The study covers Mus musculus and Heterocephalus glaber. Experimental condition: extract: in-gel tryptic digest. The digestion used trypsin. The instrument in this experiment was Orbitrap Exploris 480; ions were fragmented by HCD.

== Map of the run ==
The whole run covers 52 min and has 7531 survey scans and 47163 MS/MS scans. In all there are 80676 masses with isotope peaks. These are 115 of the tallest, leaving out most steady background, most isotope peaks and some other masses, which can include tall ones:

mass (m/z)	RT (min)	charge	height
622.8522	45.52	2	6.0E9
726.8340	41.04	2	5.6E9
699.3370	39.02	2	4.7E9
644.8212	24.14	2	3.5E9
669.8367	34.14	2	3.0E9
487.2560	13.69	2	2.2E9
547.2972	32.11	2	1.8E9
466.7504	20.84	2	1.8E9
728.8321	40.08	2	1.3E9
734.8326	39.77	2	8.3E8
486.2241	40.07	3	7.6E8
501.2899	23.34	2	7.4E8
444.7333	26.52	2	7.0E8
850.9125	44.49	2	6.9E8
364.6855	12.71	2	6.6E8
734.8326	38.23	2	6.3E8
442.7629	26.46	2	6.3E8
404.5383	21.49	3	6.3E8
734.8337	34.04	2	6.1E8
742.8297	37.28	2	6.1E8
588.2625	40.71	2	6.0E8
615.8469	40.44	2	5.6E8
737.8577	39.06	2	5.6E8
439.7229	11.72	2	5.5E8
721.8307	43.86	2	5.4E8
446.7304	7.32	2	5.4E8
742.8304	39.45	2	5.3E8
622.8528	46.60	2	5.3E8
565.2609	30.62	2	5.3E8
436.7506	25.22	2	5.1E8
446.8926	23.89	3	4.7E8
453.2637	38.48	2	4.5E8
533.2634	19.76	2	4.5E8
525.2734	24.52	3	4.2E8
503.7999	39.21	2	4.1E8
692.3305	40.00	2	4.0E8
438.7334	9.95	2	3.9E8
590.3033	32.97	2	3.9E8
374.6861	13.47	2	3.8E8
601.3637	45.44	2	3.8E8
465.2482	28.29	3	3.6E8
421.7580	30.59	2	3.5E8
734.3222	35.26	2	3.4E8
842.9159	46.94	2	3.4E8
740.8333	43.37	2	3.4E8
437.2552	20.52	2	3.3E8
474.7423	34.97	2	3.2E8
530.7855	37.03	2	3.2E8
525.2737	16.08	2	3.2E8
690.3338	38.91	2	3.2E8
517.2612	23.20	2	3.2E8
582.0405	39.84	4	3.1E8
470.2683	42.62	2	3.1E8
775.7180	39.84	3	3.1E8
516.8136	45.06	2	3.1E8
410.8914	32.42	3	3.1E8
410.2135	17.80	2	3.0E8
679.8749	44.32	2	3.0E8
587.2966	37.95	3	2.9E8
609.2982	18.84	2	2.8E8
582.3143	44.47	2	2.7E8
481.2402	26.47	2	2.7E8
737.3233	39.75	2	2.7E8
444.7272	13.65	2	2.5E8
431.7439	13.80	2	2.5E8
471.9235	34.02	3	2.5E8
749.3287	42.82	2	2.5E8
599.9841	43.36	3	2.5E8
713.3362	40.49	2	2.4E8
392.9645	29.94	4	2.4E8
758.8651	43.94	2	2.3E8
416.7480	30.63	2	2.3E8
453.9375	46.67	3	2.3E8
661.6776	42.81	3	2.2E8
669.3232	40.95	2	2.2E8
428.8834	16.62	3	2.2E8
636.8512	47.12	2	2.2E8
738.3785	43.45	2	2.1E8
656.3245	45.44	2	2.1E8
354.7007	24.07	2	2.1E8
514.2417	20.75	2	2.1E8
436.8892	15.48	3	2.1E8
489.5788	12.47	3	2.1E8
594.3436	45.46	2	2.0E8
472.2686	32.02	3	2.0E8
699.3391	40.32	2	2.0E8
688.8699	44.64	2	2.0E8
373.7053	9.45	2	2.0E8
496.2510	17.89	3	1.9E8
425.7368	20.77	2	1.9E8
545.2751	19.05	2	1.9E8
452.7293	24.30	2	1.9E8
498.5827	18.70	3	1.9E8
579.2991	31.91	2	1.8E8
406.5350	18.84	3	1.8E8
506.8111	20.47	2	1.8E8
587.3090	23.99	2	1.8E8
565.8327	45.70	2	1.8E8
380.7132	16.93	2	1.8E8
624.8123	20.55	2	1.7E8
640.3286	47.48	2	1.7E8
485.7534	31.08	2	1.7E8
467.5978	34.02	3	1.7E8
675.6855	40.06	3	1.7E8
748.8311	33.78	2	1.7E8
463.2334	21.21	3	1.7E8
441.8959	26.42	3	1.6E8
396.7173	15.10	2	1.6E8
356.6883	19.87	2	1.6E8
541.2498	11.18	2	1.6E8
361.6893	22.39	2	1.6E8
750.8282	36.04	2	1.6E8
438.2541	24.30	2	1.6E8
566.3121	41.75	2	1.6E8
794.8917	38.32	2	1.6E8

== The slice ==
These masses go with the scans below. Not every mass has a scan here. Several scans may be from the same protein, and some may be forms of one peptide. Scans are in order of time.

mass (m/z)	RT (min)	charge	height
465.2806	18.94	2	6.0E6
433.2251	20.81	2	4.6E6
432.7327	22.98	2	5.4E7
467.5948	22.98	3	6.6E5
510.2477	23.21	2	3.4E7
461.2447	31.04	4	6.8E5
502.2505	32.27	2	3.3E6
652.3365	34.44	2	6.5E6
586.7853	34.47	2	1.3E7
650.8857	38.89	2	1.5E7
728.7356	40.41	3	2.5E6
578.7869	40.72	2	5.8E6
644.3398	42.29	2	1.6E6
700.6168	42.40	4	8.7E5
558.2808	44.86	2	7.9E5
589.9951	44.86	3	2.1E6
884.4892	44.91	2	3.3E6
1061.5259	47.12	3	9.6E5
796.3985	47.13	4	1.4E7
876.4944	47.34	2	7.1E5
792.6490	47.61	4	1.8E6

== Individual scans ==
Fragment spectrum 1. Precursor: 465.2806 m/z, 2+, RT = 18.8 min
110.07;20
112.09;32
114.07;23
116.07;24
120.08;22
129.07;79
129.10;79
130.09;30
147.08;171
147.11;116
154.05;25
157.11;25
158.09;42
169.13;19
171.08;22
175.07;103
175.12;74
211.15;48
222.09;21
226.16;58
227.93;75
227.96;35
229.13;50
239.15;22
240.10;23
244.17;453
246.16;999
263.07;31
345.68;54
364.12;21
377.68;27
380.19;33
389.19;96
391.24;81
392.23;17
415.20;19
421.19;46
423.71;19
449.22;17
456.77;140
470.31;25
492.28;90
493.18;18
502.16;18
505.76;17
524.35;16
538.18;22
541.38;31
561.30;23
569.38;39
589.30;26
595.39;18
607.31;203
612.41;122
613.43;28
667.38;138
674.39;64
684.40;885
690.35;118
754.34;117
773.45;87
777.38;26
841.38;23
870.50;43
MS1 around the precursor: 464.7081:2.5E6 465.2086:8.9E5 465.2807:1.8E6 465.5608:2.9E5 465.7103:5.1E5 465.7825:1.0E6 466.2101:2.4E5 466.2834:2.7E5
Call: RVLTVDAR
Reliability: near certain
Ion assignments: {"112.09": "imm. R-NH3", "157.11": "y1-H2O", "158.09": "y1-NH3", "175.12": "y1", "229.13": "y2-NH3", "239.15": "b2-NH3", "246.16": "y2", "456.77": "parent-NH3²⁺", "470.31": "b4", "541.38": "a5", "561.30": "y5", "569.38": "b5", "667.38": "b6-NH3", "674.39": "y6", "684.40": "b6", "773.45": "y7"}

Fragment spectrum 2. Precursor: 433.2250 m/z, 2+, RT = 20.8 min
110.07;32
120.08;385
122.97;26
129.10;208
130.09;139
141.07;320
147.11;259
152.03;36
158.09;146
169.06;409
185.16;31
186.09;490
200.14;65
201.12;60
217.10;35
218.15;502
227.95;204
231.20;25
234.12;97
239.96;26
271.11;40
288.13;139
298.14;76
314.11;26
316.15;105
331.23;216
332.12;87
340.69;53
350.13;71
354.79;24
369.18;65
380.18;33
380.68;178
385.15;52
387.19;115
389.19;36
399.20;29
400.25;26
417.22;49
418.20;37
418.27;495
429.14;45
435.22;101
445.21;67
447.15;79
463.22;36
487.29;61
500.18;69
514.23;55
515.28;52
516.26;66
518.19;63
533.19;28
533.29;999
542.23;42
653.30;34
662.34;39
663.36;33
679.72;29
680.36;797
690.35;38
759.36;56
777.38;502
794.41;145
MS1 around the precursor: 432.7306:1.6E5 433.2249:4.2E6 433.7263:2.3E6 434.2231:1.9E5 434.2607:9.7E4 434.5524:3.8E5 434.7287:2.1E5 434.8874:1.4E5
Call: ANFN[+0.9840]SIAK
Reliability: near certain
Ion assignments: {"120.08": "imm. F", "129.10": "y1-H2O", "130.09": "y1-NH3", "147.11": "y1", "158.09": "a2", "169.06": "b2-NH3", "186.09": "b2", "200.14": "y2-H2O", "201.12": "y2-NH3", "218.15": "y2", "298.14": "int. N[+0.9840]SI-H2O", "316.15": "int. N[+0.9840]SI", "331.23": "y3", "332.12": "int. FN[+0.9840]S-H2O", "340.69": "y6²⁺", "350.13": "int. FN[+0.9840]S", "387.19": "int. N[+0.9840]SIA", "389.19": "y7-NH3²⁺", "400.25": "y4-H2O", "418.27": "y4", "463.22": "int. FN[+0.9840]SI", "515.28": "y5-H2O", "516.26": "y5-NH3", "518.19": "b5-NH3", "533.29": "y5", "662.34": "y6-H2O", "680.36": "y6", "777.38": "y7-NH3", "794.41": "y7"}

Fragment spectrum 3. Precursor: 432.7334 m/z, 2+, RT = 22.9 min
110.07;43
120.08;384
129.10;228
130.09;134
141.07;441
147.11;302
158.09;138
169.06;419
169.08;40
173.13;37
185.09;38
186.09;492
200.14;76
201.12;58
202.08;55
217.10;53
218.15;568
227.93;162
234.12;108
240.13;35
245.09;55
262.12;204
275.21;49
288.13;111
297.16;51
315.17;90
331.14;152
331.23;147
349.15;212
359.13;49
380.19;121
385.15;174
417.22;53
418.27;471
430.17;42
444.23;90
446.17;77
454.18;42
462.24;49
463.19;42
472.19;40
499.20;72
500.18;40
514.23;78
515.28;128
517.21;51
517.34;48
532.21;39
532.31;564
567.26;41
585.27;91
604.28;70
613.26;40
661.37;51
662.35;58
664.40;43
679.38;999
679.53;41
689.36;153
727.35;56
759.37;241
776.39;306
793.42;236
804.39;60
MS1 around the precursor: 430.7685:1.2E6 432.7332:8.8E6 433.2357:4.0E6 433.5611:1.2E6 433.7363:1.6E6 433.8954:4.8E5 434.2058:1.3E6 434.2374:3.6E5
Compared with scan 2, the neutral mass is about 0.98 Da lighter. The peaks in common include scan 2's b2, y1, y2, y3 and y4. Shifted by that mass: that scan's y5 to 532.31, y6 to 679.38, y7 to 793.42.
Call: ANFNSIAK
Reliability: near certain
Ion assignments: {"120.08": "imm. F", "129.10": "y1-H2O", "130.09": "y1-NH3", "147.11": "y1", "158.09": "a2", "169.06": "b2-NH3", "186.09": "b2", "200.14": "y2-H2O", "201.12": "y2-NH3", "202.08": "int. NS", "218.15": "y2", "234.12": "int. NF-CO", "262.12": "int. NF", "297.16": "int. NSI-H2O", "315.17": "int. NSI", "331.14": "int. FNS-H2O", "331.23": "y3", "349.15": "int. FNS", "418.27": "y4", "430.17": "b4-NH3", "462.24": "int. FNSI", "463.19": "int. NFNS", "515.28": "y5-NH3", "517.21": "b5-NH3", "532.31": "y5", "661.37": "y6-H2O", "662.35": "y6-NH3", "679.38": "y6", "776.39": "y7-NH3", "793.42": "y7"}

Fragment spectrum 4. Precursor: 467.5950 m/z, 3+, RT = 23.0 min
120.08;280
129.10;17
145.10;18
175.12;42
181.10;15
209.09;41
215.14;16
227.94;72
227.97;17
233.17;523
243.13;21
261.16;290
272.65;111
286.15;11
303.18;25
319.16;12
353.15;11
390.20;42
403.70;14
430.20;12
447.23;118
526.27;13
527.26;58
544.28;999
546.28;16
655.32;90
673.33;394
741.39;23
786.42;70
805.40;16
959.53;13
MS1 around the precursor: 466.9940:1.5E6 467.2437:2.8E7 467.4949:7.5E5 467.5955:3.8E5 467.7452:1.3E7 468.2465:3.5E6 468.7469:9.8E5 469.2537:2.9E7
Call: none found

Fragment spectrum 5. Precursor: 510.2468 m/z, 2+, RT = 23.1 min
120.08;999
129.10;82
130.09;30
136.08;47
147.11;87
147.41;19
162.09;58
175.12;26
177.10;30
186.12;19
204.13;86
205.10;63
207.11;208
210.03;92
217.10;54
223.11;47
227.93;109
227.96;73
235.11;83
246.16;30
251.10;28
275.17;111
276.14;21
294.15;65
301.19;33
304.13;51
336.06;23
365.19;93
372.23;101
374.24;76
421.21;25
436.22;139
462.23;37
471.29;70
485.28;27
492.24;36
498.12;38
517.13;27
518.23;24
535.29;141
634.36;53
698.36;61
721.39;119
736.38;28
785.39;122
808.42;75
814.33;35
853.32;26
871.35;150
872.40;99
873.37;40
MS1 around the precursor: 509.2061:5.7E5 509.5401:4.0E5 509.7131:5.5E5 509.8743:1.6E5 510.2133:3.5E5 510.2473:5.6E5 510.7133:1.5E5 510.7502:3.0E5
Call: FSSYVAAM[+15.9949]K
Reliability: near certain
Ion assignments: {"120.08": "imm. F", "129.10": "y1-H2O", "130.09": "y1-NH3", "136.08": "imm. Y", "147.11": "y1", "207.11": "a2", "217.10": "b2-H2O", "223.11": "int. SY-CO", "235.11": "b2", "251.10": "int. SY", "276.14": "y2-H2O", "294.15": "y2", "301.19": "y3-CH4SO", "304.13": "b3-H2O", "365.19": "y3", "372.23": "y4-CH4SO", "421.21": "int. SYVA", "436.22": "y4", "471.29": "y5-CH4SO", "535.29": "y5", "634.36": "y6-CH4SO", "698.36": "y6", "721.39": "y7-CH4SO", "785.39": "y7", "808.42": "y8-CH4SO"}

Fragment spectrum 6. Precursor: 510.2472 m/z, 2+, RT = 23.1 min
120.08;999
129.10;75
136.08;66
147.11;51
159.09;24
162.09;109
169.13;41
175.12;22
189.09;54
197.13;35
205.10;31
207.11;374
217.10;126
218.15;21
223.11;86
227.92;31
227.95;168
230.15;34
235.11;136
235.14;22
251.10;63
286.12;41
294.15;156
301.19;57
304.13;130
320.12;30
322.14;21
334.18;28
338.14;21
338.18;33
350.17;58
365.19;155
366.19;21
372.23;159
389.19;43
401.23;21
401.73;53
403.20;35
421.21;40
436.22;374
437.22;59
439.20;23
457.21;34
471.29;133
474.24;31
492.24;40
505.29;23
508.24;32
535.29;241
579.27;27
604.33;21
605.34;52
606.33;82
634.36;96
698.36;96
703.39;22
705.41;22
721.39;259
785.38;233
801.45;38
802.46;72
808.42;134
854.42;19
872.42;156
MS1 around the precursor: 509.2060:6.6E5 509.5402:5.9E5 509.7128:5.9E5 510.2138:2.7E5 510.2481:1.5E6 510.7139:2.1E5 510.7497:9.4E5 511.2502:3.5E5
The same precursor as scan 5 and at about the same time. Shared peaks include scan 5's b2, y1, y2, y3, y4, y5, y6 and y7.
Call: FSSYVAAM[+15.9949]K
Reliability: near certain
Ion assignments: {"120.08": "imm. F", "129.10": "y1-H2O", "136.08": "imm. Y", "147.11": "y1", "207.11": "a2", "217.10": "b2-H2O", "223.11": "int. SY-CO", "230.15": "y2-CH4SO", "235.11": "b2", "251.10": "int. SY", "294.15": "y2", "301.19": "y3-CH4SO", "304.13": "b3-H2O", "320.12": "int. SSY-H2O", "322.14": "b3", "334.18": "int. YVA", "338.14": "int. SSY", "350.17": "int. SYV", "365.19": "y3", "372.23": "y4-CH4SO", "389.19": "int. VAAM[+15.9949]", "421.21": "int. SYVA", "436.22": "y4", "471.29": "y5-CH4SO", "535.29": "y5", "634.36": "y6-CH4SO", "698.36": "y6", "721.39": "y7-CH4SO", "785.38": "y7", "808.42": "y8-CH4SO", "872.42": "y8"}

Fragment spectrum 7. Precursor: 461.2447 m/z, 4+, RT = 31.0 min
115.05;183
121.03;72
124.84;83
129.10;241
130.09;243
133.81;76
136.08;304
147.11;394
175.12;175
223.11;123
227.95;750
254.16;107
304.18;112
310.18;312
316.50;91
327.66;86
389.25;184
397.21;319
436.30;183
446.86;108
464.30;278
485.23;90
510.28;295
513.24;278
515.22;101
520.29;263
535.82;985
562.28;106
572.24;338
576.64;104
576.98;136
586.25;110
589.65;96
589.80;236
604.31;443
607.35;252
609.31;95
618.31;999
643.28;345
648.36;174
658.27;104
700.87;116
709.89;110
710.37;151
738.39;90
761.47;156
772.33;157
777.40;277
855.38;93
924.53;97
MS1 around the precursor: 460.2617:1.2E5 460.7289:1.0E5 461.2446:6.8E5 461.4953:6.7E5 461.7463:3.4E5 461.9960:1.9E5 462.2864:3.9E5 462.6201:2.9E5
Call: GGGREDAEPRPLPLSYK
Reliability: near certain
Ion assignments: {"115.05": "b2", "129.10": "y1-H2O", "130.09": "y1-NH3", "136.08": "imm. Y", "147.11": "y1", "254.16": "int. PR", "304.18": "y5²⁺", "310.18": "y2", "397.21": "y3", "464.30": "int. PRPL", "513.24": "b10²⁺", "535.82": "y9²⁺", "572.24": "b6", "576.64": "y15³⁺", "576.98": "y15³⁺ iso1", "607.35": "y5", "609.31": "b12-H2O²⁺", "618.31": "b12²⁺", "643.28": "b7", "772.33": "b8"}

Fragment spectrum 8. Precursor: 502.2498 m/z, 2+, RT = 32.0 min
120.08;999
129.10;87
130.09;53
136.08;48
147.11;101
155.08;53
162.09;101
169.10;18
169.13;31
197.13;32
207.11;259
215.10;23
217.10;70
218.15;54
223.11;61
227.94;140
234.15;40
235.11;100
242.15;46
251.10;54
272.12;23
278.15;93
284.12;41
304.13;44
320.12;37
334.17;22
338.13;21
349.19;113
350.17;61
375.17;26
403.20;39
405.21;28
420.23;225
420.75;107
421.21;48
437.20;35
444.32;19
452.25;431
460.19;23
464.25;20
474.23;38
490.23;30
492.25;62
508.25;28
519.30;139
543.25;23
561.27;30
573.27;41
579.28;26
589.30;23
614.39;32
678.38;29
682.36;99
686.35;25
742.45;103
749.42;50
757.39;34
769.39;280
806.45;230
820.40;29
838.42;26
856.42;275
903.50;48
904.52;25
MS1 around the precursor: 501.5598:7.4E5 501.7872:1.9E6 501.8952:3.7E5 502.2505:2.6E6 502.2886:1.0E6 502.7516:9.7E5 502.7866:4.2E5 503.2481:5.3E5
Compared with scan 5, this peptide measures about 15.99 Da lighter. Shared peaks include that scan's b2 and y1. Shifted by that mass: that scan's y2 to 278.15, y3 to 349.19, y4 to 420.23, y5 to 519.30, y6 to 682.36.
Call: FSSYVAAMK
Reliability: near certain
Ion assignments: {"120.08": "imm. F", "129.10": "y1-H2O", "130.09": "y1-NH3", "136.08": "imm. Y", "147.11": "y1", "207.11": "a2", "217.10": "b2-H2O", "223.11": "int. SY-CO", "235.11": "b2", "242.15": "int. VAA", "251.10": "int. SY", "278.15": "y2", "304.13": "b3-H2O", "320.12": "int. SSY-H2O", "338.13": "int. SSY", "349.19": "y3", "350.17": "int. SYV", "403.20": "y4-NH3", "405.21": "int. YVAA", "420.23": "y4", "437.20": "int. SSYV", "519.30": "y5", "682.36": "y6", "769.39": "y7", "838.42": "y8-H2O", "856.42": "y8"}
Probable second peptide in the scan: VPGASM[+15.9949]LLAK, charge 2, m/z 501.79; its peaks: b2 197.13, y2 218.15, y4 444.32, y7 749.42, y8 806.45, y9 903.50

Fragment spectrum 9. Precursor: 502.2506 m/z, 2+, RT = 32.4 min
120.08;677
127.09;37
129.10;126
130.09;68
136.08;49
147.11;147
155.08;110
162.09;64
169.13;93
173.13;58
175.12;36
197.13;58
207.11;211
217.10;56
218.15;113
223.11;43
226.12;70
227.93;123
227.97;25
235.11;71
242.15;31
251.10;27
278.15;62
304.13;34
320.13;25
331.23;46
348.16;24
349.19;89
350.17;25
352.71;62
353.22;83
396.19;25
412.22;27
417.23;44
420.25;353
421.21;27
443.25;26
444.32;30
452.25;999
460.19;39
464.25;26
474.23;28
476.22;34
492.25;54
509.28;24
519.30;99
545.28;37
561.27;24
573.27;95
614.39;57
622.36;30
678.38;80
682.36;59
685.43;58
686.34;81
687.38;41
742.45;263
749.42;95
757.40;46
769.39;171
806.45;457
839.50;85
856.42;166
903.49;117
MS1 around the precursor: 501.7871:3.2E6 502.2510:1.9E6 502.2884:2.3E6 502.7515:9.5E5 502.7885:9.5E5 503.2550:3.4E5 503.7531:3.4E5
Same precursor as scan 8 and at about the same time. Shared peaks include scan 8's b2, y1, y2, y3, y5, y6, y7 and y8.
Call: FSSYVAAMK
Reliability: near certain
Ion assignments: {"120.08": "imm. F", "129.10": "y1-H2O", "130.09": "y1-NH3", "136.08": "imm. Y", "147.11": "y1", "207.11": "a2", "217.10": "b2-H2O", "235.11": "b2", "242.15": "int. VAA", "278.15": "y2", "304.13": "b3-H2O", "349.19": "y3", "350.17": "int. SYV", "421.21": "int. SYVA", "519.30": "y5", "682.36": "y6", "769.39": "y7", "856.42": "y8"}
Probable second peptide in the scan: VPGASM[+15.9949]LLAK, charge 2, m/z 501.79; its peaks: b2 197.13, y2 218.15, y3 331.23, b5 412.22, y4 444.32, y7 749.42, y8 806.45, y9 903.49

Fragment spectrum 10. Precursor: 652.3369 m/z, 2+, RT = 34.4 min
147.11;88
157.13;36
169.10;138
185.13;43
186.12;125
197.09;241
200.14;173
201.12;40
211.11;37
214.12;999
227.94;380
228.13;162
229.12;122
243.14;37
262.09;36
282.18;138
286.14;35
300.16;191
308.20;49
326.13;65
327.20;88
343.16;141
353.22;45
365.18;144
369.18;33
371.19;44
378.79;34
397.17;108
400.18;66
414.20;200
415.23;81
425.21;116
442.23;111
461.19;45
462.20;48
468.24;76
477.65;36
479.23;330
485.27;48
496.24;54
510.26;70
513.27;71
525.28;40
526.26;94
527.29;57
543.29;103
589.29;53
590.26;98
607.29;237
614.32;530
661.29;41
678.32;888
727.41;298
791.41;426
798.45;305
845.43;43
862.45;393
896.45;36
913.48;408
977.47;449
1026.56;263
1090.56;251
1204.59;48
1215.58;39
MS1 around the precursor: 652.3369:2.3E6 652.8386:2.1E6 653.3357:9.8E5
Call: VNLDALAQNM[+15.9949]AK
Reliability: near certain
Ion assignments: {"147.11": "y1", "157.13": "int. AL-CO", "185.13": "int. AL", "186.12": "a2", "197.09": "b2-NH3", "200.14": "y2-H2O", "201.12": "y2-NH3", "214.12": "b2", "228.13": "int. NL", "229.12": "int. LD", "262.09": "int. NM[+15.9949]", "300.16": "int. LDA", "327.20": "b3", "343.16": "int. NLD", "365.18": "y3", "371.19": "int. DALA", "414.20": "int. NLDA", "415.23": "y4-CH4SO", "425.21": "b4-NH3", "442.23": "b4", "462.20": "y4-NH3", "479.23": "y4", "485.27": "a5", "496.24": "b5-NH3", "513.27": "b5", "543.29": "y5-CH4SO", "590.26": "y5-NH3", "607.29": "y5", "614.32": "y6-CH4SO", "661.29": "y6-NH3", "678.32": "y6", "727.41": "y7-CH4SO", "791.41": "y7", "798.45": "y8-CH4SO", "845.43": "y8-NH3", "862.45": "y8", "913.48": "y9-CH4SO", "977.47": "y9", "1026.56": "y10-CH4SO", "1090.56": "y10", "1204.59": "y11"}

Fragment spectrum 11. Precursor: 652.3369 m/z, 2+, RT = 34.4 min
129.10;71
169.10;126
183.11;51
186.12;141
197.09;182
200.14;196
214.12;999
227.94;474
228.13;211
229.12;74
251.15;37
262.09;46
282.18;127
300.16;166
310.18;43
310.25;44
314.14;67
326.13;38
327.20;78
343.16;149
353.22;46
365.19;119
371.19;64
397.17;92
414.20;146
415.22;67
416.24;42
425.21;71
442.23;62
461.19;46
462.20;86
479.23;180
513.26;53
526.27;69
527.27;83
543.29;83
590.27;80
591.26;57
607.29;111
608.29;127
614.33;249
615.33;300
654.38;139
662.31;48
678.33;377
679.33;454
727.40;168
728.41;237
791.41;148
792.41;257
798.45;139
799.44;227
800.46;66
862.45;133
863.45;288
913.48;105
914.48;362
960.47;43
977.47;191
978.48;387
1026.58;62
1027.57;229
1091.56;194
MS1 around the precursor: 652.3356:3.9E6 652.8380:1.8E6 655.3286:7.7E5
The same precursor as scan 10 and at about the same time. The peaks in common include that scan's b5, y3, y4, y5, y6, y7, y8 and y9.
Call: VNLDALAQNM[+15.9949]AK
Reliability: near certain
Ion assignments: {"129.10": "y1-H2O", "186.12": "a2", "197.09": "b2-NH3", "200.14": "y2-H2O", "214.12": "b2", "300.16": "int. LDA", "310.18": "b3-NH3", "314.14": "int. AQN", "327.20": "b3", "343.16": "int. NLD", "365.19": "y3", "371.19": "int. DALA", "414.20": "int. NLDA", "425.21": "b4-NH3", "442.23": "b4", "461.19": "int. AQNM[+15.9949]", "462.20": "y4-NH3", "479.23": "y4", "513.26": "b5", "543.29": "y5-CH4SO", "590.27": "y5-NH3", "607.29": "y5", "614.33": "y6-CH4SO", "678.33": "y6", "791.41": "y7", "798.45": "y8-CH4SO", "862.45": "y8", "913.48": "y9-CH4SO", "977.47": "y9"}

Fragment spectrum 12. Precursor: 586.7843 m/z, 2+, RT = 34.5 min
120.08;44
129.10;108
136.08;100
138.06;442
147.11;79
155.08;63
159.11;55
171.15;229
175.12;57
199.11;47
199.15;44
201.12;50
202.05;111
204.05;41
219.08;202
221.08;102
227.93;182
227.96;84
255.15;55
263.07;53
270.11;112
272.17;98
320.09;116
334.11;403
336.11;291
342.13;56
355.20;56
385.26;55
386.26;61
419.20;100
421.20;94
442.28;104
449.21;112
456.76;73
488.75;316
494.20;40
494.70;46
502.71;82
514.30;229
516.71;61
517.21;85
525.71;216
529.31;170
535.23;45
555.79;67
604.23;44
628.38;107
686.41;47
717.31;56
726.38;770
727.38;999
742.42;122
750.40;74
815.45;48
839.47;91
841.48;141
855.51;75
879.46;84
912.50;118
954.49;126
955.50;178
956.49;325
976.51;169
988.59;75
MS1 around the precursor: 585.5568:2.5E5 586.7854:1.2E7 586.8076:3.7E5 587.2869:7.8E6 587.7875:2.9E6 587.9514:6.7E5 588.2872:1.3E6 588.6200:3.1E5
Call: AM[+15.9949]DIPDELPR
Reliability: near certain
Ion assignments: {"155.08": "b2-CH4SO", "175.12": "y1", "219.08": "b2", "255.15": "y2-NH3", "270.11": "b3-CH4SO", "272.17": "y2", "334.11": "b3", "342.13": "int. PDE", "385.26": "y3", "514.30": "y4", "726.38": "y6", "839.47": "y7", "954.49": "y8"}

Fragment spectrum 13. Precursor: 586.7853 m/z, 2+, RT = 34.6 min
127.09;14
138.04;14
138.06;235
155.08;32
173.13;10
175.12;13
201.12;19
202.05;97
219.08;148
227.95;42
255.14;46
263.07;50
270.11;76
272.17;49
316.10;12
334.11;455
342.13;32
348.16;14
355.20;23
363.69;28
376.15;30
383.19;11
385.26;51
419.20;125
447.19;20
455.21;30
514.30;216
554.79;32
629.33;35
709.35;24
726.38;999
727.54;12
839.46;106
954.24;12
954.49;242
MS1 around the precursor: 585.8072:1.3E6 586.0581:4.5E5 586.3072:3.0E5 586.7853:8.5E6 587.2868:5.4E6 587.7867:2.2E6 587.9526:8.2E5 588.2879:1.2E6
Same precursor as scan 12 and at about the same time. Shared peaks include scan 12's b3, y1, y2, y3, y4, y6, y7 and y8.
Call: AM[+15.9949]DIPDELPR
Reliability: near certain
Ion assignments: {"155.08": "b2-CH4SO", "175.12": "y1", "219.08": "b2", "255.14": "y2-NH3", "263.07": "int. M[+15.9949]D", "270.11": "b3-CH4SO", "272.17": "y2", "316.10": "b3-H2O", "334.11": "b3", "342.13": "int. PDE", "363.69": "y6²⁺", "376.15": "int. M[+15.9949]DI", "383.19": "b4-CH4SO", "385.26": "y3", "419.20": "a4", "447.19": "b4", "455.21": "int. IPDE", "514.30": "y4", "554.79": "parent-CH4SO²⁺", "629.33": "y5", "709.35": "y6-NH3", "726.38": "y6", "839.46": "y7", "954.49": "y8"}

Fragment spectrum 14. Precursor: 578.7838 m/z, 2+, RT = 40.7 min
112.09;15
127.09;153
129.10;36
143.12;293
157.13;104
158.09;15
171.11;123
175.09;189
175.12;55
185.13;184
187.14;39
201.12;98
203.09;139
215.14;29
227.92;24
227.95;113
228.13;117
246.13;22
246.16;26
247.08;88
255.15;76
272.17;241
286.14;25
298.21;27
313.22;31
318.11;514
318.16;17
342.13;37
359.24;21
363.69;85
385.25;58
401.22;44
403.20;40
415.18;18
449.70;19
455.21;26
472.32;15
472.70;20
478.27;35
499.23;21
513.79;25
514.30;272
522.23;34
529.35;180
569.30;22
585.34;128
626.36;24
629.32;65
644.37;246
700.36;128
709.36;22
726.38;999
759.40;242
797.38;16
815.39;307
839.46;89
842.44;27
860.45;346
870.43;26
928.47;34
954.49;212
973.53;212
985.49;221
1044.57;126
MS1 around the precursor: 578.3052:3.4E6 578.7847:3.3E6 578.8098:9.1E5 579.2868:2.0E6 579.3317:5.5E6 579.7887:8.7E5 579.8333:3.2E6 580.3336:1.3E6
Against scan 12, this peptide measures about 16.00 Da lighter. Recurring here: that scan's y1, y2, y3, y4, y6, y7 and y8. Shifted by that mass: scan 12's b2 to 203.09, b3 to 318.11.
Call: AMDIPDELPR
Reliability: very likely
Ion assignments: {"112.09": "imm. R-NH3", "158.09": "y1-NH3", "175.09": "a2", "175.12": "y1", "203.09": "b2", "247.08": "int. MD", "255.15": "y2-NH3", "272.17": "y2", "318.11": "b3", "342.13": "int. PDE", "363.69": "y6²⁺", "385.25": "y3", "455.21": "int. IPDE", "514.30": "y4", "629.32": "y5", "709.36": "y6-NH3", "726.38": "y6", "839.46": "y7", "954.49": "y8"}

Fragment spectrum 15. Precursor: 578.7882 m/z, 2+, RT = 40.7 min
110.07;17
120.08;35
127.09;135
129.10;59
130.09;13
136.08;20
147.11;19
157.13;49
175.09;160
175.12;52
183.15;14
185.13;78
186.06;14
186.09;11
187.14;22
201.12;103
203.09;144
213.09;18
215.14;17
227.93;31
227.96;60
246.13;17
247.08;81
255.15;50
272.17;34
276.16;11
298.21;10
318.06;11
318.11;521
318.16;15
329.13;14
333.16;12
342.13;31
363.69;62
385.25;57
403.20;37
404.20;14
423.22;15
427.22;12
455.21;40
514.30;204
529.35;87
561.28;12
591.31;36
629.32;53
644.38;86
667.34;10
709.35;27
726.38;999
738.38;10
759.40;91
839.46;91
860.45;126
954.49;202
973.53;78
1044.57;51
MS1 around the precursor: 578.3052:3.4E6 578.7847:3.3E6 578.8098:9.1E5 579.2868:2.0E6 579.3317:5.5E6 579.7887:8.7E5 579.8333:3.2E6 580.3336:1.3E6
The same precursor as scan 14 and at about the same time. The peaks in common include that scan's y2, y3, y4, y5, y6, y6²⁺, y7 and y8.
Call: AMDIPDELPR
Reliability: near certain
Ion assignments: {"175.09": "a2", "175.12": "y1", "203.09": "b2", "213.09": "int. PD", "247.08": "int. MD", "255.15": "y2-NH3", "272.17": "y2", "318.11": "b3", "342.13": "int. PDE", "363.69": "y6²⁺", "385.25": "y3", "455.21": "int. IPDE", "514.30": "y4", "629.32": "y5", "709.35": "y6-NH3", "726.38": "y6", "839.46": "y7", "954.49": "y8"}

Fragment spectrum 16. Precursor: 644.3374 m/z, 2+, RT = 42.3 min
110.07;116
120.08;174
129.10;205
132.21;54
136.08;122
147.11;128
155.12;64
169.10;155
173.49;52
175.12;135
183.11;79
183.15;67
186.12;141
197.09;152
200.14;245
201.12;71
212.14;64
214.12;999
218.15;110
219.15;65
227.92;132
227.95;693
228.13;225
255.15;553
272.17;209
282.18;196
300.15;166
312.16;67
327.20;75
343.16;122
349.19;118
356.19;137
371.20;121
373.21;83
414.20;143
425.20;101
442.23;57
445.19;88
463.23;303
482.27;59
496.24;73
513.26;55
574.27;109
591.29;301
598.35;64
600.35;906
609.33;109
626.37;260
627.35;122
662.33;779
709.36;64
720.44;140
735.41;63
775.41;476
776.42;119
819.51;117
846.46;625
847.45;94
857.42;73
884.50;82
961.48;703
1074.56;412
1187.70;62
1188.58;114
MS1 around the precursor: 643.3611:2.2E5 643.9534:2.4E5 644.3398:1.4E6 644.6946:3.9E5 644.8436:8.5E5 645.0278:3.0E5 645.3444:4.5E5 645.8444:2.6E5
Against scan 10, this peptide measures about 16.00 Da lighter. Shared peaks include scan 10's b2, b3, b4, b5 and y1. Shifted by that mass: that scan's y3 to 349.19, y4 to 463.23, y5 to 591.29, y6 to 662.33, y7 to 775.41.
Call: VNLDALAQNMAK
Reliability: very likely
Ion assignments: {"129.10": "y1-H2O", "147.11": "y1", "186.12": "a2", "197.09": "b2-NH3", "200.14": "y2-H2O", "201.12": "y2-NH3", "214.12": "b2", "218.15": "y2", "228.13": "int. NL", "300.15": "int. LDA", "327.20": "b3", "343.16": "int. NLD", "349.19": "y3", "414.20": "int. NLDA", "425.20": "b4-NH3", "442.23": "b4", "445.19": "int. AQNM", "463.23": "y4", "496.24": "b5-NH3", "513.26": "b5", "574.27": "y5-NH3", "591.29": "y5", "609.33": "b6-NH3", "662.33": "y6", "775.41": "y7", "846.46": "y8", "961.48": "y9", "1074.56": "y10"}

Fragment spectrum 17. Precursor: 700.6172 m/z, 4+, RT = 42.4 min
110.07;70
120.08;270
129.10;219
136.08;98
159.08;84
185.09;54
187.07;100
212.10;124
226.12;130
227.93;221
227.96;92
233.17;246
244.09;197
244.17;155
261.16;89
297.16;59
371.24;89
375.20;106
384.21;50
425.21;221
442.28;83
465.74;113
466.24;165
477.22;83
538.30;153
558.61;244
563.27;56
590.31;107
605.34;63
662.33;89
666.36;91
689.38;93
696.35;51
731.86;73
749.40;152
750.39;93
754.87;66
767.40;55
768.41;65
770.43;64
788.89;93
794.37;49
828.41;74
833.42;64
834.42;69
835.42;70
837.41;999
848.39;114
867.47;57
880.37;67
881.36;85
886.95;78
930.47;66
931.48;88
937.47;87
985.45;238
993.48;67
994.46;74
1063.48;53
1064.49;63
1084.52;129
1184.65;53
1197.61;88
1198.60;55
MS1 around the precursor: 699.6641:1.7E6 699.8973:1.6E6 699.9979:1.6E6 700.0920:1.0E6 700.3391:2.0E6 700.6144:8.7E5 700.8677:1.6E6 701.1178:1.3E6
Call: LFPQAQIQTVPNAGHLVHADRPQDF
Reliability: near certain
Ion assignments: {"110.07": "imm. H", "120.08": "imm. F", "159.08": "int. AD-CO", "187.07": "int. AD", "212.10": "int. PN", "226.12": "int. PQ", "233.17": "a2", "244.09": "int. QD", "261.16": "b2", "297.16": "int. PQA", "425.21": "int. PQAQ", "477.22": "int. PNAGH", "538.30": "int. PQAQI", "558.61": "y15³⁺", "590.31": "y10-H2O²⁺", "662.33": "y5", "666.36": "int. PQAQIQ", "696.35": "y12²⁺", "731.86": "y13²⁺", "788.89": "y14²⁺", "828.41": "y15-H2O²⁺", "837.41": "y15²⁺", "848.39": "y7", "886.95": "y16²⁺", "937.47": "y17²⁺", "985.45": "y8", "1084.52": "y9", "1197.61": "y10"}

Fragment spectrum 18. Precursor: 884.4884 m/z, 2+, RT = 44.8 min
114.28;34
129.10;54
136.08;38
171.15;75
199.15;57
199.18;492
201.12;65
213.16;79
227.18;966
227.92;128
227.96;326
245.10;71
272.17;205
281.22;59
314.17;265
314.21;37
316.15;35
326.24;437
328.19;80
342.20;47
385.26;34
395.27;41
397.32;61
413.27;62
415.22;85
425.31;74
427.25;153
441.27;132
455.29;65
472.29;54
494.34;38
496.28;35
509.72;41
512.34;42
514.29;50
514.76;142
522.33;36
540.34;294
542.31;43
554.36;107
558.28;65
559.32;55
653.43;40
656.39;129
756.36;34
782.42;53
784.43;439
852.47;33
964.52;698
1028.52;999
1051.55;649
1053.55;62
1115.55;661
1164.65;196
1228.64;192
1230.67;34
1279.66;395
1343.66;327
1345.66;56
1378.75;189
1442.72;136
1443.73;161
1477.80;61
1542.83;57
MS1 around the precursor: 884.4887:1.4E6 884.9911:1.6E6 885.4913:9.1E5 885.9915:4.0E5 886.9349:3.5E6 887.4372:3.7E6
Call: LIVVDISPM[+15.9949]PQSSLPR
Reliability: near certain
Ion assignments: {"171.15": "int. VV-CO", "199.15": "int. VV", "199.18": "a2", "201.12": "int. IS", "213.16": "int. IV", "227.18": "b2", "245.10": "int. PM[+15.9949]", "272.17": "y2", "314.17": "int. VVD", "316.15": "int. DIS", "326.24": "b3", "328.19": "int. VDI", "385.26": "y3", "397.32": "a4", "415.22": "int. VDIS", "425.31": "b4", "427.25": "int. IVVD", "472.29": "y4", "512.34": "a5", "514.76": "y9²⁺", "522.33": "b5-H2O", "540.34": "b5", "558.28": "y10²⁺", "559.32": "y5", "653.43": "b6", "784.43": "y7", "964.52": "y9-CH4SO", "1028.52": "y9", "1051.55": "y10-CH4SO", "1115.55": "y10", "1228.64": "y11", "1279.66": "b12-NH3", "1343.66": "y12", "1442.72": "y13", "1443.73": "y13 iso1", "1477.80": "y14-CH4SO"}

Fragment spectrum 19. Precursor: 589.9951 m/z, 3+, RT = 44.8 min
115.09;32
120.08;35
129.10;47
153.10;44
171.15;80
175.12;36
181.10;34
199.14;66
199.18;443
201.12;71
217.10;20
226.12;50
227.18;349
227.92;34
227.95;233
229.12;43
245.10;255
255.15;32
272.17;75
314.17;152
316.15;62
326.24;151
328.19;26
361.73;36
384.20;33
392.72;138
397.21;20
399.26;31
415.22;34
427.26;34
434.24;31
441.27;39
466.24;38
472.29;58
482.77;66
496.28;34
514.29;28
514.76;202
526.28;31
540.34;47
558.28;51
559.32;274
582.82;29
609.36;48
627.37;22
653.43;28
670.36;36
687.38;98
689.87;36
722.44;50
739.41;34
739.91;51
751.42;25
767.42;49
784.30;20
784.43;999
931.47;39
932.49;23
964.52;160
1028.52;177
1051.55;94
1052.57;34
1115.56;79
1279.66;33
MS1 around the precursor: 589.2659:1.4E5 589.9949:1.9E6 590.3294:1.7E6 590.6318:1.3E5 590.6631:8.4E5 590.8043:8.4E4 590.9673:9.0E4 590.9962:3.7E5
The same neutral mass as scan 18, in a different charge state and at about the same time. Shared peaks include scan 18's y2, y4, y5, y7, y9, y9²⁺, y10 and y10²⁺.
Call: LIVVDISPM[+15.9949]PQSSLPR
Reliability: near certain
Ion assignments: {"171.15": "int. VV-CO", "175.12": "y1", "199.14": "int. VV", "199.18": "a2", "201.12": "int. IS", "217.10": "int. PM[+15.9949]-CO", "226.12": "int. PQ", "227.18": "b2", "229.12": "int. DI", "245.10": "int. PM[+15.9949]", "255.15": "y2-NH3", "272.17": "y2", "314.17": "int. VVD", "316.15": "int. DIS", "326.24": "b3", "328.19": "int. VDI", "384.20": "y7-NH3²⁺", "392.72": "y7²⁺", "415.22": "int. VDIS", "427.26": "int. IVVD", "434.24": "y8-CH4SO²⁺", "466.24": "y8²⁺", "472.29": "y4", "482.77": "y9-CH4SO²⁺", "514.76": "y9²⁺", "526.28": "y10-CH4SO²⁺", "540.34": "b5", "558.28": "y10²⁺", "559.32": "y5", "653.43": "b6", "670.36": "y6-NH3", "687.38": "y6", "722.44": "b7-H2O", "784.43": "y7", "931.47": "y8", "964.52": "y9-CH4SO", "1028.52": "y9", "1051.55": "y10-CH4SO", "1115.56": "y10", "1279.66": "b12-NH3"}

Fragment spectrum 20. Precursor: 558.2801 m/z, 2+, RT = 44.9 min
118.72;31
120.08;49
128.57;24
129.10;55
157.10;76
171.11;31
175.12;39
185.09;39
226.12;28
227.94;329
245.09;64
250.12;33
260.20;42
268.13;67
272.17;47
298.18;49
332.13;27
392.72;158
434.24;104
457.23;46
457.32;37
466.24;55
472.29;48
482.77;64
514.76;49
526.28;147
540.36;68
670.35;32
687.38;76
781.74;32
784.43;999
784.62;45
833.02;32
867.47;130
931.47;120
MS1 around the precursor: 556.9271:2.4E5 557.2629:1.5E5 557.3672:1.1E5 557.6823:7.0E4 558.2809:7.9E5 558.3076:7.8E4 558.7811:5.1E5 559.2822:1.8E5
Relative to scan 18, the neutral mass is about 652.42 Da lighter. Recurring here: scan 18's y2, y4, y7 and y9²⁺.
Call: SPM[+15.9949]PQSSLPR
Reliability: near certain
Ion assignments: {"157.10": "a2", "175.12": "y1", "185.09": "b2", "226.12": "int. PQ", "245.09": "int. PM[+15.9949]", "268.13": "b3-CH4SO", "272.17": "y2", "298.18": "int. SLP", "332.13": "b3", "392.72": "y7²⁺", "434.24": "y8-CH4SO²⁺", "457.23": "y8-H2O²⁺", "466.24": "y8²⁺", "472.29": "y4", "482.77": "y9-CH4SO²⁺", "514.76": "y9²⁺", "526.28": "parent-CH4SO²⁺", "670.35": "y6-NH3", "687.38": "y6", "784.43": "y7", "867.47": "y8-CH4SO", "931.47": "y8"}

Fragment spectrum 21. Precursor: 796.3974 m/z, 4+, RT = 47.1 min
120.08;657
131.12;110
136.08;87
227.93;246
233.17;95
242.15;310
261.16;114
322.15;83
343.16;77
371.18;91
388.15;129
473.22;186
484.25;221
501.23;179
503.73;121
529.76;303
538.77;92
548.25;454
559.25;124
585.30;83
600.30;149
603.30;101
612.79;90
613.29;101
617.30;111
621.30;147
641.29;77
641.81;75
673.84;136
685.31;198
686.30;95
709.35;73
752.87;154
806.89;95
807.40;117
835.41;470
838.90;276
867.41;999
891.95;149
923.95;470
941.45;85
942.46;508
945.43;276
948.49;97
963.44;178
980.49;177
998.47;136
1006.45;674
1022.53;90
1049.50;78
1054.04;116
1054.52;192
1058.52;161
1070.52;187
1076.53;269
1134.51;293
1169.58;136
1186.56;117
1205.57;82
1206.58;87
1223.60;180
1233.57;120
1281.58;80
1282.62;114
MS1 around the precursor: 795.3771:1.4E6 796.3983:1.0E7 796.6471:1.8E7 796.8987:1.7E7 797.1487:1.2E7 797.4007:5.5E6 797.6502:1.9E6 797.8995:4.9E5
Call: LQESYSGPTLFLIGGDSALVQPSHHPEM[+15.9949]R
Reliability: near certain
Ion assignments: {"120.08": "imm. F", "136.08": "imm. Y", "233.17": "int. LF-CO", "242.15": "b2", "261.16": "int. LF", "322.15": "y2", "343.16": "y5²⁺", "484.25": "y4-CH4SO", "503.73": "y8²⁺", "548.25": "y4", "559.25": "y9-NH3²⁺", "617.30": "y10²⁺", "673.84": "y11²⁺", "685.31": "y5", "709.35": "y12²⁺", "752.87": "y13²⁺", "806.89": "y15-CH4SO²⁺", "807.40": "y15-CH4SO²⁺ iso1", "835.41": "y16-CH4SO²⁺", "838.90": "y15²⁺", "867.41": "y16²⁺", "891.95": "y17-CH4SO²⁺", "923.95": "y17²⁺", "942.46": "y8-CH4SO", "945.43": "b9-H2O", "948.49": "y18-CH4SO²⁺", "963.44": "b9", "980.49": "y18²⁺", "1006.45": "y8", "1054.04": "y19²⁺", "1058.52": "b10-H2O", "1070.52": "y9-CH4SO", "1076.53": "b10", "1134.51": "y9", "1169.58": "y10-CH4SO", "1206.58": "b11-NH3", "1223.60": "b11", "1233.57": "y10"}

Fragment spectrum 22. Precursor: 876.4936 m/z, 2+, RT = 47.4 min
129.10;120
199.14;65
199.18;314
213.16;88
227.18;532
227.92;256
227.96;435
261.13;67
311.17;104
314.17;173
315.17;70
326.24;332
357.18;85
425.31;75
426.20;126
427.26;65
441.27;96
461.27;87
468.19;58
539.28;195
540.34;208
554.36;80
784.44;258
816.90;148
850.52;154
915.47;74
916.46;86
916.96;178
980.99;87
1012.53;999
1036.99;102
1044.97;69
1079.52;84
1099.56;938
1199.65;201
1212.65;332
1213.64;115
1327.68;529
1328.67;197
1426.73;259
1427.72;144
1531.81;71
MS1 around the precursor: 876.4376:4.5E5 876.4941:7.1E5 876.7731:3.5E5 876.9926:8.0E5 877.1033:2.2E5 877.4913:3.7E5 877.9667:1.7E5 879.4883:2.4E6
Compared with scan 18, this peptide measures about 15.99 Da lighter. The peaks in common include scan 18's b2, b3, b4, b5 and y7. Shifted by that mass: that scan's y9 to 1012.53, y10 to 1099.56, y11 to 1212.65, y12 to 1327.68, y13 to 1426.73.
Call: LIVVDISPMPQSSLPR
Reliability: near certain
Ion assignments: {"199.14": "int. VV", "199.18": "a2", "213.16": "int. IV", "227.18": "b2", "314.17": "int. VVD", "326.24": "b3", "425.31": "b4", "427.26": "int. IVVD", "540.34": "b5", "784.44": "y7", "915.47": "y8", "1012.53": "y9", "1099.56": "y10", "1212.65": "y11", "1327.68": "y12", "1426.73": "y13"}

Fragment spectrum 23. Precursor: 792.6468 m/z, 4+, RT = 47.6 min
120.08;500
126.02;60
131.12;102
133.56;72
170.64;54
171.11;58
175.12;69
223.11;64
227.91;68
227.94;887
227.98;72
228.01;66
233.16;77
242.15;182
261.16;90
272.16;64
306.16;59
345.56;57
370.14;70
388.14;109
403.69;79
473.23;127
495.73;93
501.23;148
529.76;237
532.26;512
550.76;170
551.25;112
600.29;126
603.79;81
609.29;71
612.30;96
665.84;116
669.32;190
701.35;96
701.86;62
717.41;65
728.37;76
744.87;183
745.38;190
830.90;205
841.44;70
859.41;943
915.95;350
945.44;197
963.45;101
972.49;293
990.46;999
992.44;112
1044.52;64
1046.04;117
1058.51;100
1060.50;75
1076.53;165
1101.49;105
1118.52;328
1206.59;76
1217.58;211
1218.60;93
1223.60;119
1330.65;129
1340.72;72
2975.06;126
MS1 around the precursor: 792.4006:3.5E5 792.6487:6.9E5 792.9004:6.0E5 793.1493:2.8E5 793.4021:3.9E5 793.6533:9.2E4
Call: LQESYSGPTLFLIGGDSALVQPSHHPEMR as its M+1 isotope
Reliability: near certain
Ion assignments: {"120.08": "imm. F", "171.11": "int. IG", "175.12": "y1", "233.16": "int. LF-CO", "242.15": "b2", "261.16": "int. LF", "272.16": "int. SAL", "306.16": "y2", "403.69": "y6²⁺", "495.73": "y8²⁺", "532.26": "y4", "550.76": "y9-H2O²⁺", "551.25": "y9-NH3²⁺", "600.29": "y10-H2O²⁺", "609.29": "y10²⁺", "665.84": "y11²⁺", "669.32": "y5", "701.35": "y12²⁺", "744.87": "y13²⁺", "745.38": "y13²⁺ iso1", "830.90": "y15²⁺", "859.41": "y16²⁺", "915.95": "y17²⁺", "945.44": "b9-H2O", "963.45": "b9", "972.49": "y18²⁺", "990.46": "y8", "1046.04": "y19²⁺", "1058.51": "b10-H2O", "1076.53": "b10", "1101.49": "y9-NH3", "1118.52": "y9", "1206.59": "b11-NH3", "1217.58": "y10", "1223.60": "b11", "1330.65": "y11"}

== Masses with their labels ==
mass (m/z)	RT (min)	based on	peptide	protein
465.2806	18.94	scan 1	RVLTVDAR	sn-1-specific diacylglycerol lipase ABHD11 (G5BG83)
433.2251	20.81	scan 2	ANFN[+0.9840]SIAK	sn-1-specific diacylglycerol lipase ABHD11 (G5BG83)
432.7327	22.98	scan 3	ANFNSIAK	sn-1-specific diacylglycerol lipase ABHD11 (G5BG83)
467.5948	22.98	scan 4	not assigned	-
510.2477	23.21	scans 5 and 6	FSSYVAAM[+15.9949]K	sn-1-specific diacylglycerol lipase ABHD11 (G5BG83)
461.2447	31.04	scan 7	GGGREDAEPRPLPLSYK	sn-1-specific diacylglycerol lipase ABHD11 (G5BG83)
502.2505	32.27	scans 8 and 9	FSSYVAAMK	sn-1-specific diacylglycerol lipase ABHD11 (G5BG83)
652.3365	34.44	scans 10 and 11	VNLDALAQNM[+15.9949]AK	sn-1-specific diacylglycerol lipase ABHD11 (G5BG83)
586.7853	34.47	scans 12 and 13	AM[+15.9949]DIPDELPR	sn-1-specific diacylglycerol lipase ABHD11 (G5BG83)
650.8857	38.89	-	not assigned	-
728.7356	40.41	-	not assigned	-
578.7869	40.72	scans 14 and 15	AMDIPDELPR	sn-1-specific diacylglycerol lipase ABHD11 (G5BG83)
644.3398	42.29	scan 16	VNLDALAQNMAK	sn-1-specific diacylglycerol lipase ABHD11 (G5BG83)
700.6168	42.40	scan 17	LFPQAQIQTVPNAGHLVHADRPQDF	sn-1-specific diacylglycerol lipase ABHD11 (G5BG83)
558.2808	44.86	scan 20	SPM[+15.9949]PQSSLPR	sn-1-specific diacylglycerol lipase ABHD11 (G5BG83)
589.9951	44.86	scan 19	LIVVDISPM[+15.9949]PQSSLPR	sn-1-specific diacylglycerol lipase ABHD11 (G5BG83)
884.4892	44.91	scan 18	LIVVDISPM[+15.9949]PQSSLPR	sn-1-specific diacylglycerol lipase ABHD11 (G5BG83)
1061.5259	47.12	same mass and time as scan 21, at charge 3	LQESYSGPTLFLIGGDSALVQPSHHPEM[+15.9949]R	sn-1-specific diacylglycerol lipase ABHD11 (G5BG83)
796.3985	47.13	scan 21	LQESYSGPTLFLIGGDSALVQPSHHPEM[+15.9949]R	sn-1-specific diacylglycerol lipase ABHD11 (G5BG83)
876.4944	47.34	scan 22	LIVVDISPMPQSSLPR	sn-1-specific diacylglycerol lipase ABHD11 (G5BG83)
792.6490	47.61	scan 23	LQESYSGPTLFLIGGDSALVQPSHHPEMR as its M+1 isotope	sn-1-specific diacylglycerol lipase ABHD11 (G5BG83)

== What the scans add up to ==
- Scans 1, 2, 3, 5, 6, 7, 8, 9, 10, 11, 12, 13, 14, 15, 16, 17, 18, 19, 20, 21, 22 and 23: 10 peptides of sn-1-specific diacylglycerol lipase ABHD11 (GW7_08901, G5BG83, Heterocephalus glaber). These scans cover residues 29-45, 67-74, 83-90, 148-182, 221-232, 239-267 and 269-293 of its 302 residues.